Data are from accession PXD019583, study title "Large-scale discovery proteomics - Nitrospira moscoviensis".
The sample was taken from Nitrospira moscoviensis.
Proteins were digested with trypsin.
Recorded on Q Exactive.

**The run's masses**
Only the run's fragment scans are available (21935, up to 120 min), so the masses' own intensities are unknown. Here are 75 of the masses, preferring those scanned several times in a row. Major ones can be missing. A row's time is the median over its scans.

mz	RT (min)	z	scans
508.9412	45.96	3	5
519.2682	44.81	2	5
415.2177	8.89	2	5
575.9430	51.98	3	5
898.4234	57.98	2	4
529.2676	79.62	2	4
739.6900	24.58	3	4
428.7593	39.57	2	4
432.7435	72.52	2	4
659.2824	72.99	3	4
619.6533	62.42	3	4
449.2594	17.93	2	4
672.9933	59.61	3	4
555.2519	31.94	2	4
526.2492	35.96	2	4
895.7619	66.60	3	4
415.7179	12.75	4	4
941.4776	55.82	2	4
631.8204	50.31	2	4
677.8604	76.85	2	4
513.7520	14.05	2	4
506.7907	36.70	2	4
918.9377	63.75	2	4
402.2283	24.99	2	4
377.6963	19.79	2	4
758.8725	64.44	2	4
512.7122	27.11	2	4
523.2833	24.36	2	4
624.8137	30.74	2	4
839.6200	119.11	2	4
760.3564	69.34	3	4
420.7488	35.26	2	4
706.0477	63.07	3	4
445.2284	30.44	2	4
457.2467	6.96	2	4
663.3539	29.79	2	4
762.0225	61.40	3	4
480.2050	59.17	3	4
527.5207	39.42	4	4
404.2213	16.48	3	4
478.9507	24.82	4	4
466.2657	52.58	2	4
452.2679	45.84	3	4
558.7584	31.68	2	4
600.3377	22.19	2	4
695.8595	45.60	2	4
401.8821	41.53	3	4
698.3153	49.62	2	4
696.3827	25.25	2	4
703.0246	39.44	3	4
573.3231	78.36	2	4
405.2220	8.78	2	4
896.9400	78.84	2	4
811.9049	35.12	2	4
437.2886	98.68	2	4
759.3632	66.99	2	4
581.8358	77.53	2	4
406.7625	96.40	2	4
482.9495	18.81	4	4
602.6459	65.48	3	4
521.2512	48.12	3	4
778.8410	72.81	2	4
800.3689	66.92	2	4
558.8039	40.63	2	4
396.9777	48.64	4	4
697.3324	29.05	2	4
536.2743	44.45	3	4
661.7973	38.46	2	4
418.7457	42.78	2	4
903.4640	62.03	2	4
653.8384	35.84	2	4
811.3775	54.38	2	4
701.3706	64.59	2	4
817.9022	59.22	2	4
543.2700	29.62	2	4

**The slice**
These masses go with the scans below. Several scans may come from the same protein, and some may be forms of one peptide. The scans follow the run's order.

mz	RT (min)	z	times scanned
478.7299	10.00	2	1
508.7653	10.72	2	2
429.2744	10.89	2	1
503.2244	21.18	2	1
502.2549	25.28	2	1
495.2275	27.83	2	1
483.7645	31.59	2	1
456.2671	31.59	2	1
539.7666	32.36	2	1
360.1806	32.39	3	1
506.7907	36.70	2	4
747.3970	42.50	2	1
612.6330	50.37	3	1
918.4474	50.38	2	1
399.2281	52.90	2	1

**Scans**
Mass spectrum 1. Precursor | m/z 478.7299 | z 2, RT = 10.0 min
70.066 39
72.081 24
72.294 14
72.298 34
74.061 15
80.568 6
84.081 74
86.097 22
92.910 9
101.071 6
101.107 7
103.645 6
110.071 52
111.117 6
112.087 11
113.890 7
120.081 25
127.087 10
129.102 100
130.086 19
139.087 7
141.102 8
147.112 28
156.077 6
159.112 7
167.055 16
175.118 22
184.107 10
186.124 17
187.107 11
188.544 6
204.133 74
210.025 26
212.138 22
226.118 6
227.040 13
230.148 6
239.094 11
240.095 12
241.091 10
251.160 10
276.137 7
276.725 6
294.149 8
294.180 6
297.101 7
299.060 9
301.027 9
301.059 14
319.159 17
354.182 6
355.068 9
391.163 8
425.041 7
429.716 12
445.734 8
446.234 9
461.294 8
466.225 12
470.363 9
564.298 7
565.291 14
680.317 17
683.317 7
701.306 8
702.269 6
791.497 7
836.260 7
What it could be:
  M(ox)KDVFDGK selected as M+1, 0.99
Protein: UDP-glucose 4-epimerase (capD, A0A0K2GG11)
Peak assignments: y1-H2O at 129.10, y2 at 204.13, Imm-K-NH3 at 84.08, y1 at 147.11, Imm-F at 120.08, Imm-V at 72.08, b2-CH4SO at 212.14, y1-NH3 at 130.09, y6 at 680.32, y2-H2O at 186.12, y3 at 319.16, y5 at 565.29, y4 at 466.23, y2-NH3 at 187.11, b3 at 391.16, b2 at 276.14, Imm-K at 101.11

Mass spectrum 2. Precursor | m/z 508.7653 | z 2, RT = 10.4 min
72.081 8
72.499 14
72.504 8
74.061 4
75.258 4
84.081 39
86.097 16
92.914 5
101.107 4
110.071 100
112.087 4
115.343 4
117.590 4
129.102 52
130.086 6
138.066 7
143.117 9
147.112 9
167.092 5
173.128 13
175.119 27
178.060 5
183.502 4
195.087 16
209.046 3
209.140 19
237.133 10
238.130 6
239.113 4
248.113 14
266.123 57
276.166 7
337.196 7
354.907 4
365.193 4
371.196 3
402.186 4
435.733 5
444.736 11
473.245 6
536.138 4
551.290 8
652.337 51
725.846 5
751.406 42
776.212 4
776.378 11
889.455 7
What it could be:
  AGHVTYNVR, 0.99
Protein: EfeO-type cupredoxin-like domain-containing protein (NITMOv2_4116, A0A0K2GHR1)
Peak assignments: Imm-H at 110.07, b3 at 266.12, y5 at 652.34, y6 at 751.41, y1 at 175.12, internal HV-CO at 209.14, internal GH at 195.09, b3-H2O at 248.11, y7^2 at 444.74, internal HV at 237.13, Imm-V at 72.08, y4 at 551.29, a4 at 337.20, a3 at 238.13, y8^2 at 473.25, internal GH-CO at 167.09, y7-H2O^2 at 435.73, Imm-R-NH3 at 112.09, b4 at 365.19, Imm-T at 74.06

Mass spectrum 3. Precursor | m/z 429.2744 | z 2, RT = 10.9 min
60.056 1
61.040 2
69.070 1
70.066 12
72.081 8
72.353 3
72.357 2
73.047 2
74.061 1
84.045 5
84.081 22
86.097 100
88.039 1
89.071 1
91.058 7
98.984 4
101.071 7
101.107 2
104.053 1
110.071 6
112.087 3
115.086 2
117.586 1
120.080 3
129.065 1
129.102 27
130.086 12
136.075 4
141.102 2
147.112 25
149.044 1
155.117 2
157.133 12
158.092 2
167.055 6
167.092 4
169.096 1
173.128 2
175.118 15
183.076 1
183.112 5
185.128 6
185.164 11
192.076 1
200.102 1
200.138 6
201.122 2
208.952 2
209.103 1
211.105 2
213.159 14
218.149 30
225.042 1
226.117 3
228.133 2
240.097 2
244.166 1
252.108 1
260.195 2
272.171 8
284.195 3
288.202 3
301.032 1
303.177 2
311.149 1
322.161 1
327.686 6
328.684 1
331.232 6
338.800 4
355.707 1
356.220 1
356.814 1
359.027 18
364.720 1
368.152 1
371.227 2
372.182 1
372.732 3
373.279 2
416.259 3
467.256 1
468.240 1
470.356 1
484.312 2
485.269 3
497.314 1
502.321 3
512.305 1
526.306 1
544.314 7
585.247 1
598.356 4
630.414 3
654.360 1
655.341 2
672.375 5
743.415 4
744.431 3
What it could be:
  LNKELIK, 0.99
Protein: Membrane protein insertase YidC (oxaA, A0A0K2G780)
Peak assignments: Imm-L/I at 86.10, y1-H2O at 129.10, y1 at 147.11, Imm-K-NH3 at 84.08, y1-NH3 at 130.09, a2 at 200.14, Imm-E-H2O at 84.05, b5 at 598.36, y6^2 at 372.73, y5 at 630.41, b4 at 485.27, y4 at 502.32, b2 at 228.13, Imm-K at 101.11, y4-H2O at 484.31, y2 at 260.20, y3 at 373.28, b2-NH3 at 211.11, internal KEL at 371.23, b4-NH3 at 468.24, b6^2 at 356.22, internal NKE at 372.18, b4-H2O at 467.26
Probably co-isolated: LAQQQLR/2 at m/z 428.75, with y1 at 175.12, b2 at 185.13, y2 at 288.20, y3 at 416.26, y4 at 544.31, y5 at 672.38, y6 at 743.42

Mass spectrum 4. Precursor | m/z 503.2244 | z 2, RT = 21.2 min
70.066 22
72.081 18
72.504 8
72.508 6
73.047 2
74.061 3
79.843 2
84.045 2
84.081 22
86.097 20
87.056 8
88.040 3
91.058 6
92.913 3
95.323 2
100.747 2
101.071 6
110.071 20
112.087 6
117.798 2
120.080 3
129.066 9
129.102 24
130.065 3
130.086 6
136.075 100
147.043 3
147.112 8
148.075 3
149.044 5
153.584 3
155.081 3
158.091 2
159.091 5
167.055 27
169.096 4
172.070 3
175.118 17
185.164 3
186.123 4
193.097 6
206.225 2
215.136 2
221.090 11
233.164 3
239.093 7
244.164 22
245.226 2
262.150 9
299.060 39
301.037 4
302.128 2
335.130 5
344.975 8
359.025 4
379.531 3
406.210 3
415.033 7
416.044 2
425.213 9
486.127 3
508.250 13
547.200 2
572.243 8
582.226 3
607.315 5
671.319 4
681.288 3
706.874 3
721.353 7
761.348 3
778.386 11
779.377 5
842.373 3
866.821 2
What it could be:
  YGNVM(ox)YSR, 0.99
Protein: UDP-glucose 4-epimerase (capD, A0A0K2GG11)
Peak assignments: Imm-Y at 136.08, Imm-V at 72.08, y1 at 175.12, y4-CH4SO at 508.25, b2 at 221.09, y2 at 262.15, y3 at 425.21, Imm-N at 87.06, y4 at 572.24, y6-CH4SO at 721.35, a2 at 193.10, Imm-R-NH3 at 112.09, y5-CH4SO at 607.32, b3 at 335.13, y5 at 671.32, y7 at 842.37, y1-NH3 at 158.09

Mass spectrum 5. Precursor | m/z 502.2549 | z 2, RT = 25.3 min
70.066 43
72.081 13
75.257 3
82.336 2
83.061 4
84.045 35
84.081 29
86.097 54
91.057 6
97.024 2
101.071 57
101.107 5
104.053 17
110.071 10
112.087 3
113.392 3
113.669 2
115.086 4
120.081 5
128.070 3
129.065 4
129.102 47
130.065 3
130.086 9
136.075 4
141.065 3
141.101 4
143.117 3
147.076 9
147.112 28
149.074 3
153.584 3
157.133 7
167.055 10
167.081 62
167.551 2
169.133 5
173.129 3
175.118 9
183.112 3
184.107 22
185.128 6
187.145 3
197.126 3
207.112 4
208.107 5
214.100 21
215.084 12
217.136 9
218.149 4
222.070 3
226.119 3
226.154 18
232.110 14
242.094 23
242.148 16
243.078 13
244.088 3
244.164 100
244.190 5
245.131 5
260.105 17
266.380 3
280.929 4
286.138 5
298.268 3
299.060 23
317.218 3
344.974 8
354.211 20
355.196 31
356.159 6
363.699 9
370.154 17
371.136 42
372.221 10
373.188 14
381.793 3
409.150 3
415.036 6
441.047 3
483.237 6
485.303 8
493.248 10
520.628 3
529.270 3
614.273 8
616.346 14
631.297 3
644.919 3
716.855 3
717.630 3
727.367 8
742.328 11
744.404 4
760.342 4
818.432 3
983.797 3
What it could be:
  QMQMIQPK, 0.99
Protein: Membrane protein insertase YidC (oxaA, A0A0K2G780)
Peak assignments: y2 at 244.16, a1 at 101.07, Imm-L/I at 86.10, y1-H2O at 129.10, Imm-P at 70.07, b3-NH3 at 371.14, Imm-Q-NH3 at 84.05, y3-NH3 at 355.20, Imm-K-NH3 at 84.08, y1 at 147.11, b2-H2O at 242.09, y3-H2O at 354.21, y2-H2O at 226.15, b2 at 260.11, Imm-M at 104.05, b3-H2O at 370.15, internal IQ at 242.15, internal QMI at 373.19, a2 at 232.11, y5 at 616.35, b2-NH3 at 243.08, b6-H2O at 742.33, y3 at 372.22, parent-H2O^2 at 493.25, internal MI-CO at 217.14, y1-NH3 at 130.09, y4 at 485.30, b5-H2O at 614.27, internal MI at 245.13, Imm-K at 101.11, b6 at 760.34, y6 at 744.40, internal QP at 226.12

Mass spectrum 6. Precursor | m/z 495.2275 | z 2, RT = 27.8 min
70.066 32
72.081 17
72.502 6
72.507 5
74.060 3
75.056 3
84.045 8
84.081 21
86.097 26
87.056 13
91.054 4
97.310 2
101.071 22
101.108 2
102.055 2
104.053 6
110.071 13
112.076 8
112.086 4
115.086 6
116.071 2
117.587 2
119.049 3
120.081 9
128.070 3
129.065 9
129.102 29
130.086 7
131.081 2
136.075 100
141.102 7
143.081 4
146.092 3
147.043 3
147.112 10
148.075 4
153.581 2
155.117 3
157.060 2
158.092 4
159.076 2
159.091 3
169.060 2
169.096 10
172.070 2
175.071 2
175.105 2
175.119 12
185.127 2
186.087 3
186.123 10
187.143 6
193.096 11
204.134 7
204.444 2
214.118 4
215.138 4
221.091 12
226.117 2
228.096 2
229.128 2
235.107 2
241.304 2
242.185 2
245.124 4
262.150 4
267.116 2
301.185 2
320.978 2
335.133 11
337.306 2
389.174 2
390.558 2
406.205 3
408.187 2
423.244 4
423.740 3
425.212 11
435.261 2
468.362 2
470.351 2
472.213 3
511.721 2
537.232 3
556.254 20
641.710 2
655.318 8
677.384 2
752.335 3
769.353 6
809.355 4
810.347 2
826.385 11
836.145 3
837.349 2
Relative to scan 4, this peptide measures about 15.99 Da lighter. Shared peaks include scan 4's b2, b3, y1, y2 and y3. Moved by the same mass: scan 4's y4 to 556.25, y5 to 655.32, y7 to 826.39.
What it could be:
  YGNVMYSR, 0.99
Protein: UDP-glucose 4-epimerase (capD, A0A0K2GG11)
Peak assignments: Imm-Y at 136.08, y4 at 556.25, Imm-V at 72.08, Imm-N at 87.06, b2 at 221.09, y1 at 175.12, b3 at 335.13, y3 at 425.21, y7 at 826.39, a2 at 193.10, y5 at 655.32, Imm-M at 104.05, y6 at 769.35, Imm-R-NH3 at 112.09, y2 at 262.15, y7-NH3 at 809.36, y2-NH3 at 245.12, y1-NH3 at 158.09, y6-NH3 at 752.34, y3-NH3 at 408.19

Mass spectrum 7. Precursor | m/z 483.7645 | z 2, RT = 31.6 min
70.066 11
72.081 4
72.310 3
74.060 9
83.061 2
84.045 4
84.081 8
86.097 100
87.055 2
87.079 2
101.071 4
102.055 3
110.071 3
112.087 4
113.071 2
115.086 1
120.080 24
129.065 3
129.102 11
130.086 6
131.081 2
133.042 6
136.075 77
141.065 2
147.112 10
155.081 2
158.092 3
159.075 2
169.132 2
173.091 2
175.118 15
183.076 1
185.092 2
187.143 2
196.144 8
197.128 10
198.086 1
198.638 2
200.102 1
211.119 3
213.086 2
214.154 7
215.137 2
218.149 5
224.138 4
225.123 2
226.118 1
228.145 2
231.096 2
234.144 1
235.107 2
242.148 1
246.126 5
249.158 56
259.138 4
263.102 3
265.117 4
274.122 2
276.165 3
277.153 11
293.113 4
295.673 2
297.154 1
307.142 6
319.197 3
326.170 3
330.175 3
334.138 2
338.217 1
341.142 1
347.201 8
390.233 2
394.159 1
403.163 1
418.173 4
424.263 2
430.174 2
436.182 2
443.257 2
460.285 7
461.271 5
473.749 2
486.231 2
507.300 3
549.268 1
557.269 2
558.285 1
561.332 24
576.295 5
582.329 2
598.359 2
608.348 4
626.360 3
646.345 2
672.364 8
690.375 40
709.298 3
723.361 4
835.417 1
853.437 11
What it could be:
  LYETLATR, 0.99
Protein: UDP-glucose 4-epimerase (capD, A0A0K2GG11)
Peak assignments: Imm-L/I at 86.10, Imm-Y at 136.08, a2 at 249.16, y6 at 690.38, y5 at 561.33, y1 at 175.12, y7 at 853.44, b2 at 277.15, internal TL-H2O at 197.13, Imm-T at 74.06, y6-H2O at 672.36, y3 at 347.20, y4 at 460.29, internal YE-CO at 265.12, Imm-E-H2O at 84.05, y2-NH3 at 259.14, internal YE at 293.11, Imm-R-NH3 at 112.09, y3-NH3 at 330.18, y2 at 276.17, Imm-E at 102.06, y1-NH3 at 158.09, y4-NH3 at 443.26, internal TL-CO at 187.14, internal AT at 173.09, internal ET at 231.10, internal TL at 215.14, internal AT-H2O at 155.08, internal ET-H2O at 213.09, internal YET at 394.16

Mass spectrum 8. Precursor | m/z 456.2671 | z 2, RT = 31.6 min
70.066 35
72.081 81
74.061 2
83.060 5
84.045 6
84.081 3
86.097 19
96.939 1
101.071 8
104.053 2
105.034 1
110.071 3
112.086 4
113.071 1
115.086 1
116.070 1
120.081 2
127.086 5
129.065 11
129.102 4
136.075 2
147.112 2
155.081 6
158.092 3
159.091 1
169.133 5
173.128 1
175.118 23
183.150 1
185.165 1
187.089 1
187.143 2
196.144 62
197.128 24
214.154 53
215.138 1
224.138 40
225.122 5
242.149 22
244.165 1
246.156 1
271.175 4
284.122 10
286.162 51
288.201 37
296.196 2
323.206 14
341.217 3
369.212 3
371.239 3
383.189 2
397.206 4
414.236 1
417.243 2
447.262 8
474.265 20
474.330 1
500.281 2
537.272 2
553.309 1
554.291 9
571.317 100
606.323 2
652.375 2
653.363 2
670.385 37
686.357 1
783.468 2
What it could be:
  QIVPGEIR, 0.99
Protein: EfeO-type cupredoxin-like domain-containing protein (NITMOv2_4116, A0A0K2GHR1)
Peak assignments: y5 at 571.32, Imm-V at 72.08, a2 at 214.15, y5^2 at 286.16, b2-H2O at 224.14, y2 at 288.20, y6 at 670.39, Imm-P at 70.07, internal VP at 197.13, y1 at 175.12, b2 at 242.15, y4 at 474.27, Imm-L/I at 86.10, b3-H2O at 323.21, internal PGE at 284.12, y5-NH3 at 554.29, parent-H2O^2 at 447.26, a1 at 101.07, internal PG at 155.08, Imm-E-H2O at 84.05, b2-NH3 at 225.12, internal PG-CO at 127.09, internal VP-CO at 169.13, internal PGEI at 397.21, y2-NH3 at 271.18, Imm-R-NH3 at 112.09, b3 at 341.22, y1-NH3 at 158.09, y3 at 417.24, y6-NH3 at 653.36, b6-H2O at 606.32, internal VPGE at 383.19, y7 at 783.47, y6-H2O at 652.38, y5-H2O at 553.31

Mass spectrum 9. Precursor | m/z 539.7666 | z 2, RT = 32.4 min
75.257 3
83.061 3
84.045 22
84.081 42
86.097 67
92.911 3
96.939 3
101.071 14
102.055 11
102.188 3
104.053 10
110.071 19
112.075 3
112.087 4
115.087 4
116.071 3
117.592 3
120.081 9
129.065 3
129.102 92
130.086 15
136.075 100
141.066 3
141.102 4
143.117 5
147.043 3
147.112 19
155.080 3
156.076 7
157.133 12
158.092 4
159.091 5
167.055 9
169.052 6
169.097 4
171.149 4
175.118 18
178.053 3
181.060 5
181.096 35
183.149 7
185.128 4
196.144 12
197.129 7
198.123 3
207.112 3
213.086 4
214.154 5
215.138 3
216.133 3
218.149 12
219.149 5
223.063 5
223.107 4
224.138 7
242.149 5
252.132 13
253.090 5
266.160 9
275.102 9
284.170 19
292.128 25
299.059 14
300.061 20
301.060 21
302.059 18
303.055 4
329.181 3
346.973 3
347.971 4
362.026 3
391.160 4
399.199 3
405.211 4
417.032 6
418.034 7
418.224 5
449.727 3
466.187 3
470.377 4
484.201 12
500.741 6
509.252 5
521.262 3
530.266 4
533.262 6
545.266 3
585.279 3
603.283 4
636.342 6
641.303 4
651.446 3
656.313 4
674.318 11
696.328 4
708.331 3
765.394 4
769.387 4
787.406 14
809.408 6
What it could be:
  YQLAGFDHK, 0.99
Protein: Uncharacterized protein (NITMOv2_2062, A0A0K2GCA3)
Peak assignments: Imm-Y at 136.08, y1-H2O at 129.10, Imm-L/I at 86.10, Imm-K-NH3 at 84.08, b2 at 292.13, Imm-Q-NH3 at 84.05, y2 at 284.17, Imm-H at 110.07, y1 at 147.11, y1-NH3 at 130.09, y7 at 787.41, Imm-Q at 101.07, y6 at 674.32, y2-H2O at 266.16, Imm-F at 120.08, b2-NH3 at 275.10, internal LAG at 242.15, y6-H2O at 656.31, internal AGFD at 391.16, b3 at 405.21, y5 at 603.28, y5-H2O at 585.28, y3 at 399.20, y8-NH3^2 at 449.73

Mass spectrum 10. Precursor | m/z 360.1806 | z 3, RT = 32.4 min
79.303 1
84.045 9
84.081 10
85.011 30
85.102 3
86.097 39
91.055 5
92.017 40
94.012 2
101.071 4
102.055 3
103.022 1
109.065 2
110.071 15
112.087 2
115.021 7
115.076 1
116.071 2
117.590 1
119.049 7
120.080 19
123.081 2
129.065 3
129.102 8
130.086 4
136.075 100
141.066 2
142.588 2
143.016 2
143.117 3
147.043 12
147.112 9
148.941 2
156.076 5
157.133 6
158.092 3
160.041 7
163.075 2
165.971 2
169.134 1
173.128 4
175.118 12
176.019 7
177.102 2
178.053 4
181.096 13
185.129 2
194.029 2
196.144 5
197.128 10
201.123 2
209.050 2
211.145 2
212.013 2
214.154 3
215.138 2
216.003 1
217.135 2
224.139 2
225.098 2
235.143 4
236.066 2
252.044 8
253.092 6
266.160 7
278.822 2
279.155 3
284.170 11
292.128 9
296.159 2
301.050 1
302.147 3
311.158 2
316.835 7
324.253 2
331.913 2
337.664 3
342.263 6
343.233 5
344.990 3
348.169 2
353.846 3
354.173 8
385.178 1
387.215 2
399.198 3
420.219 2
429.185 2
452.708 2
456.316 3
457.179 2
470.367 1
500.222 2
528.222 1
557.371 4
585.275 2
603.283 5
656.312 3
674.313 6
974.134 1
Same neutral mass as scan 9, in a different charge state and at about the same time. The peaks in common include scan 9's b2, y1, y2, y3, y5 and y6.
What it could be:
  YQLAGFDHK, 0.99
Protein: Uncharacterized protein (NITMOv2_2062, A0A0K2GCA3)
Peak assignments: Imm-Y at 136.08, Imm-L/I at 86.10, Imm-F at 120.08, Imm-H at 110.07, y2 at 284.17, Imm-K-NH3 at 84.08, Imm-Q-NH3 at 84.05, b2 at 292.13, y1 at 147.11, y1-H2O at 129.10, parent-H2O^3 at 354.17, y2-H2O at 266.16, y6 at 674.31, y5 at 603.28, Imm-Q at 101.07, y1-NH3 at 130.09, y3 at 399.20, y5^2 at 302.15, y6-H2O at 656.31, y6^2 at 337.66, internal GFDH at 457.18, y5-H2O at 585.28, y2^2 at 142.59

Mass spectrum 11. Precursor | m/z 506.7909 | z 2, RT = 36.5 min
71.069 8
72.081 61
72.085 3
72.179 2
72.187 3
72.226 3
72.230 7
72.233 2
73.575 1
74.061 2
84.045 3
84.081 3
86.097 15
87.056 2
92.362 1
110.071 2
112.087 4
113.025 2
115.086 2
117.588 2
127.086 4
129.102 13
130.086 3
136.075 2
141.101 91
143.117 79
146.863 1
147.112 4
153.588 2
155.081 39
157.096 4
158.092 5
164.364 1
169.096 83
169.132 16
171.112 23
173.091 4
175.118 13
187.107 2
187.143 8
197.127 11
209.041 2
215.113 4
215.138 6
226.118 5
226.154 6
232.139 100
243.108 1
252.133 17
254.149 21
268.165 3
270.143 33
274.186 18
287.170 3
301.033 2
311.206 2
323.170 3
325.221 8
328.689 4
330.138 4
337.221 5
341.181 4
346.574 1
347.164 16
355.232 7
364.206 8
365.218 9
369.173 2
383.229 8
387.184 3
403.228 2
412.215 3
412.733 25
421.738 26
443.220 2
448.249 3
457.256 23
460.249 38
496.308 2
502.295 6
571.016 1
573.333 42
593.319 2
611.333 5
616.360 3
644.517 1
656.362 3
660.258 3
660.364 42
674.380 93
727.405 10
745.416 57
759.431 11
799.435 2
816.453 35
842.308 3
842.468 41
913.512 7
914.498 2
What it could be:
  VPGVSAVEVR, 0.99
Protein: Mercuric transport protein periplasmic component (merP, A0A0K2GAJ4)
Peak assignments: Imm-V at 72.08, y6 at 660.36, y5 at 573.33, y8 at 816.45, y9^2 at 457.26, b3 at 254.15, y2 at 274.19, a2 at 169.13, y1 at 175.12, y7 at 759.43, b2 at 197.13, y9 at 913.51, a3 at 226.15, y4 at 502.30, y1-NH3 at 158.09, Imm-R-NH3 at 112.09, internal PGVS at 341.18, Imm-E-H2O at 84.05, internal PGVSA at 412.22, internal SAVE at 387.18, y9-H2O^2 at 448.25, y5^2 at 287.17, y3 at 403.23
Probably co-isolated: AVPATIIDGR/2 at m/z 506.79, with b2 at 171.11, y2 at 232.14, b3 at 268.17, y3 at 347.16, y4 at 460.25, y6 at 674.38, y7 at 745.42, y8 at 842.47

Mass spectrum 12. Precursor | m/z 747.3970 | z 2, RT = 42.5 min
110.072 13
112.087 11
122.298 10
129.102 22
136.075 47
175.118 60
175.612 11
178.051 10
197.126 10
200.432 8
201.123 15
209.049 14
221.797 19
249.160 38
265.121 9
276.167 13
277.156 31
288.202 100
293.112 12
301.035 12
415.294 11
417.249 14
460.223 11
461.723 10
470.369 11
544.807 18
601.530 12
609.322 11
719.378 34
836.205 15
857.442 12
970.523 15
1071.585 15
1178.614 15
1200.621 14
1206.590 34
What it could be:
  LYETLATREELR, 0.80
  another sequence or form, 0.20
Protein: UDP-glucose 4-epimerase (capD, A0A0K2GG11), if the peptide is right
Peak assignments: y2 at 288.20, y1 at 175.12, Imm-Y at 136.08, a2 at 249.16, b10 at 1206.59, b2 at 277.16, y9^2 at 544.81, y9-NH3 at 1071.59, y8-NH3 at 970.52, y10-NH3 at 1200.62, y3 at 417.25, y7-NH3 at 857.44, internal YE at 293.11, y10^2 at 609.32, Imm-R-NH3 at 112.09

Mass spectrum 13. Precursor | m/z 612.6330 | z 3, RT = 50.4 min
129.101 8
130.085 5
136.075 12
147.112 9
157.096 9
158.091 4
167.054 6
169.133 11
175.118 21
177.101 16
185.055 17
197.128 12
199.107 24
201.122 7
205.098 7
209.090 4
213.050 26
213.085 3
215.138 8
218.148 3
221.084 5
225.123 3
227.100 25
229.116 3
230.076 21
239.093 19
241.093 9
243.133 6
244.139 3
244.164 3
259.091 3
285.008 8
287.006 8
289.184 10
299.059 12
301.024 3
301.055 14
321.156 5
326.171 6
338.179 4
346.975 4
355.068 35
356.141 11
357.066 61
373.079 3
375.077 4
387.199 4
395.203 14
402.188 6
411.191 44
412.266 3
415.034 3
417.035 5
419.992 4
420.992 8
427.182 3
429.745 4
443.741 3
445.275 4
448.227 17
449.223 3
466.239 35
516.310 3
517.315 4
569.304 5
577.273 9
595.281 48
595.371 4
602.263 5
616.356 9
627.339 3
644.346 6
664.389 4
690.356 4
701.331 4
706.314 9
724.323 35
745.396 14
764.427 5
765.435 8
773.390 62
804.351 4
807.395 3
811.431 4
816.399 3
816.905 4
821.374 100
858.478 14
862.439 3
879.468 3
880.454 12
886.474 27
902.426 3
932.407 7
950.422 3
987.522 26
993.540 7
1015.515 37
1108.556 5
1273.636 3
What it could be:
  GFSRPVELEPEEAGYR, 0.99
Protein: Uncharacterized protein (NITMOv2_2062, A0A0K2GCA3)
Peak assignments: y7 at 821.37, b7 at 773.39, y5 at 595.28, y7^2 at 411.19, b9 at 1015.52, y4 at 466.24, y6 at 724.32, b8 at 886.47, a9 at 987.52, internal EP at 227.10, internal EP-CO at 199.11, y1 at 175.12, b4 at 448.23, a2 at 177.10, y3 at 395.20, a8 at 858.48, a7 at 745.40, internal PV at 197.13, Imm-Y at 136.08, internal EPE at 356.14, internal PV-CO at 169.13, a6 at 616.36, y6-H2O at 706.31, y5-H2O at 577.27, internal EL-CO at 215.14, y8-H2O at 932.41, internal VE-CO at 201.12, b2 at 205.10, internal EL at 243.13, y7-H2O^2 at 402.19, b6 at 644.35, internal PVE at 326.17, y2-NH3 at 321.16, y1-NH3 at 158.09, internal EP-H2O at 209.09, b7^2 at 387.20, y14^2 M+1 at 816.91, y2 at 338.18, y7-NH3 at 804.35, b8^2 at 443.74, y14^2 at 816.40, internal EL-H2O at 225.12, internal PEEA at 427.18, y8 at 950.42, internal VE at 229.12, y14-H2O^2 at 807.40, internal SR at 244.14, internal EE at 259.09

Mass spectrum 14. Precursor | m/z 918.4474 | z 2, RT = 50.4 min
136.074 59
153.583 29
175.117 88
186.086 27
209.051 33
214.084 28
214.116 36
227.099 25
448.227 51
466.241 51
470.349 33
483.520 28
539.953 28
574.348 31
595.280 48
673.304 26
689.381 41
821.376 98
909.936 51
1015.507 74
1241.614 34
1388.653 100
Same neutral mass as scan 13, at another charge and at about the same time. Shared peaks include that scan's b4, b9, y1, y4, y5 and y7.
What it could be:
  GFSRPVELEPEEAGYR, 0.90
Protein: Uncharacterized protein (NITMOv2_2062, A0A0K2GCA3)
Peak assignments: y12 at 1388.65, y7 at 821.38, y1 at 175.12, b9 at 1015.51, Imm-Y at 136.07, b4 at 448.23, y4 at 466.24, parent-NH3^2 at 909.94, y5 at 595.28, b11 at 1241.61

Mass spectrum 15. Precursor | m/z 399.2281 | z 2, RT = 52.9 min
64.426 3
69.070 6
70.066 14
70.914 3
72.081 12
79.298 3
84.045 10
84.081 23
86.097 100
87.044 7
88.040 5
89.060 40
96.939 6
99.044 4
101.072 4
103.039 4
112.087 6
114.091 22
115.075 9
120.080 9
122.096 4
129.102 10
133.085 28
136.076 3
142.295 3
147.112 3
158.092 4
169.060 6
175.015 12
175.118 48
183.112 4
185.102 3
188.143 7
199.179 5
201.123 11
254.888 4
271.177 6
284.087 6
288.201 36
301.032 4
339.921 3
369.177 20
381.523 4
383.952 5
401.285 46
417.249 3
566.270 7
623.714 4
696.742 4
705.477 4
What it could be:
  (pyro)-QGDILIR, 0.98
Protein: UDP-glucose 4-epimerase (capD, A0A0K2GG11)
Peak assignments: Imm-L/I at 86.10, y1 at 175.12, y3 at 401.29, y2 at 288.20, a1 at 84.05, b2 at 169.06, y2-NH3 at 271.18, b3 at 284.09, Imm-R-NH3 at 112.09, Imm-D at 88.04, Imm-Q at 101.07, y1-NH3 at 158.09

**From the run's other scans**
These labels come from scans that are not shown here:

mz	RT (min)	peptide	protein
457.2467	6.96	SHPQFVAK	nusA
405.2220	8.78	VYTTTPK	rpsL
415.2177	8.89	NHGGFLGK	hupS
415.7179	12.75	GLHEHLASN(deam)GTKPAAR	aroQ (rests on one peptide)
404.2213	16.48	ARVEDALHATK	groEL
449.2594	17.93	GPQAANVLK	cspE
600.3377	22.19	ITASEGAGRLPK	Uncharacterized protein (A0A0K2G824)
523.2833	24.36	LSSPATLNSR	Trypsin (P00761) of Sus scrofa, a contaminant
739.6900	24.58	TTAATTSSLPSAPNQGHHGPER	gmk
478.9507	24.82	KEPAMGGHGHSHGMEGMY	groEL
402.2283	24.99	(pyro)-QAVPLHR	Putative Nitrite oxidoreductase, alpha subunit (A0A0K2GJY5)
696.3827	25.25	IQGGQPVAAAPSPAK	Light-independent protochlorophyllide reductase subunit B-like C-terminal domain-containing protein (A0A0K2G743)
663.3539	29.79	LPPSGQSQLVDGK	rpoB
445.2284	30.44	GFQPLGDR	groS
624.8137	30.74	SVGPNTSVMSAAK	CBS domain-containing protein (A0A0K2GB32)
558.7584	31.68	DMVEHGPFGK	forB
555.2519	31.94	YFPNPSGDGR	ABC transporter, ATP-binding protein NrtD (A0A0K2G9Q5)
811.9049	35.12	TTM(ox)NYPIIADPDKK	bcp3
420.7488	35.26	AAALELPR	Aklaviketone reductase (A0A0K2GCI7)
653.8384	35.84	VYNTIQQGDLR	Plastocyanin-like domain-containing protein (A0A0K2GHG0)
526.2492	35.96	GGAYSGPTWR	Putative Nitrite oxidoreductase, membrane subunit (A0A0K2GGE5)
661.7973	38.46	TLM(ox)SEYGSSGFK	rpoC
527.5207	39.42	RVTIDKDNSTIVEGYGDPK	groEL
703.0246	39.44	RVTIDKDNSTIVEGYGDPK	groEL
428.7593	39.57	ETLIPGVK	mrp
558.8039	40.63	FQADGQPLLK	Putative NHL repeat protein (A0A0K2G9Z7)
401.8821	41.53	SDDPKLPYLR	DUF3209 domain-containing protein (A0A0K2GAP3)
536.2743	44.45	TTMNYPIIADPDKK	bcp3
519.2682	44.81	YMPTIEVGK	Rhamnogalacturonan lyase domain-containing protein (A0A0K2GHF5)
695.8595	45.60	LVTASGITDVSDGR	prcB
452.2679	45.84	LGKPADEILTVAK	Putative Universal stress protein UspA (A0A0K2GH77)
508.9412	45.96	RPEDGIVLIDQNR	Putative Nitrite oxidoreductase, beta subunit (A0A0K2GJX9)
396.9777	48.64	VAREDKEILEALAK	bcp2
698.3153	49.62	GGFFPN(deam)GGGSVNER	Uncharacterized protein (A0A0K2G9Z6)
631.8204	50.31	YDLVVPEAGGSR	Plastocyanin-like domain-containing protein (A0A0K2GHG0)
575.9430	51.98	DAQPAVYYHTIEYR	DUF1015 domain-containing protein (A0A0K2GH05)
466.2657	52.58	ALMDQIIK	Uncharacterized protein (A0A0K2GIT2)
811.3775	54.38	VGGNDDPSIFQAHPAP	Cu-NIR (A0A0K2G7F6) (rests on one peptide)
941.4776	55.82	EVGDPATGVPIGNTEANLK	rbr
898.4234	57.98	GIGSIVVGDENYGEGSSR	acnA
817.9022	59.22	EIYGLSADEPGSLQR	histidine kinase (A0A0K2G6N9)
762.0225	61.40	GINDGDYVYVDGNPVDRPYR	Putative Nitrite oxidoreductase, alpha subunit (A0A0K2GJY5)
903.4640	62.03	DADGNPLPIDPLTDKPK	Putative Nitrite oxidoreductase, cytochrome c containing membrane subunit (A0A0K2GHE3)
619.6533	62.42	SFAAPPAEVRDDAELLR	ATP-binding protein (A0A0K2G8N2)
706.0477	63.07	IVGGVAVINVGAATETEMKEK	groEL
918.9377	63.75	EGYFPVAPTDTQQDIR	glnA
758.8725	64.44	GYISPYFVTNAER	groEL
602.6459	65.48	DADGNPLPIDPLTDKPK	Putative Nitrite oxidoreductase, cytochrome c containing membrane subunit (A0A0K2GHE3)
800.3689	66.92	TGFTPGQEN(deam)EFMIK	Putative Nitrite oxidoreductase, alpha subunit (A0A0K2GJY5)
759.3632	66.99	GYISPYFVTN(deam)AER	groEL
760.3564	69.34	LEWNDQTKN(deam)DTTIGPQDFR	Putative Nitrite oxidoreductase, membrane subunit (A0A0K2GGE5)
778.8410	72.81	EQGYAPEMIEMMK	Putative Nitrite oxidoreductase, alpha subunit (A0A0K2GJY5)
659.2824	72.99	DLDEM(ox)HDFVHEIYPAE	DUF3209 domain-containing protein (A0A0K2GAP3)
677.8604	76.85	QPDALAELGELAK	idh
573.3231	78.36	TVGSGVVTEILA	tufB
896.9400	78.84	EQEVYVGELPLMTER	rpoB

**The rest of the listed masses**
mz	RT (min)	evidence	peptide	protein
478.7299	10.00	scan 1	M(ox)KDVFDGK selected as M+1	capD
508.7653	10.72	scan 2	AGHVTYNVR	EfeO-type cupredoxin-like domain-containing protein (A0A0K2GHR1)
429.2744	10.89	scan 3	LNKELIK	oxaA
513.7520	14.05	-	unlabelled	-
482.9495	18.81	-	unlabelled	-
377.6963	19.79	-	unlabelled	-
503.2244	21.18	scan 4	YGNVM(ox)YSR	capD
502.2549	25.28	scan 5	QMQMIQPK	oxaA
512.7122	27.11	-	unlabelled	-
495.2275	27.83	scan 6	YGNVMYSR	capD
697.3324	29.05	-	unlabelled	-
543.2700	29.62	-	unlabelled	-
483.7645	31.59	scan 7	LYETLATR	capD
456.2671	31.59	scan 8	QIVPGEIR	EfeO-type cupredoxin-like domain-containing protein (A0A0K2GHR1)
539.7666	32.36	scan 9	YQLAGFDHK	Uncharacterized protein (A0A0K2GCA3)
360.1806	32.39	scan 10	YQLAGFDHK	Uncharacterized protein (A0A0K2GCA3)
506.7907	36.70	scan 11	VPGVSAVEVR	merP
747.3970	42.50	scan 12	LYETLATREELR (uncertain)	capD, if the peptide is right
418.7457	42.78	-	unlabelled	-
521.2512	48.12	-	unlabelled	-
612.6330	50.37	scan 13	GFSRPVELEPEEAGYR	Uncharacterized protein (A0A0K2GCA3)
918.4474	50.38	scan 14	GFSRPVELEPEEAGYR	Uncharacterized protein (A0A0K2GCA3)
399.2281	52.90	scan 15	(pyro)-QGDILIR	capD
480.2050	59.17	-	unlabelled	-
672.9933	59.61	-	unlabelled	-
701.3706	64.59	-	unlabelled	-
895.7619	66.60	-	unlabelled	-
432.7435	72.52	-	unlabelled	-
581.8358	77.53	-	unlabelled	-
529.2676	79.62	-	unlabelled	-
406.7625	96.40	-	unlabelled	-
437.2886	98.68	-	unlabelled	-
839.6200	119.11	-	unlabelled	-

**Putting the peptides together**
- Scans 1, 4, 6, 7 and 15: 4 peptides of UDP-glucose 4-epimerase (capD, A0A0K2GG11). These scans cover residues 1-8, 167-174, 221-227 and 262-269 of its 341 residues. Scan 12 may belong here too.
- Scans 2 and 8: 2 peptides of EfeO-type cupredoxin-like domain-containing protein (NITMOv2_4116, A0A0K2GHR1). These scans cover residues 106-114 and 124-131 of its 138 residues.
- Scans 3 and 5: 2 peptides of Membrane protein insertase YidC (oxaA, A0A0K2G780). These scans cover residues 394-401 and 416-422 of its 563 residues.
- Scans 9, 10, 13 and 14: 2 peptides of Uncharacterized protein (NITMOv2_2062, A0A0K2GCA3). These scans cover residues 9-17 and 20-35 of its 120 residues.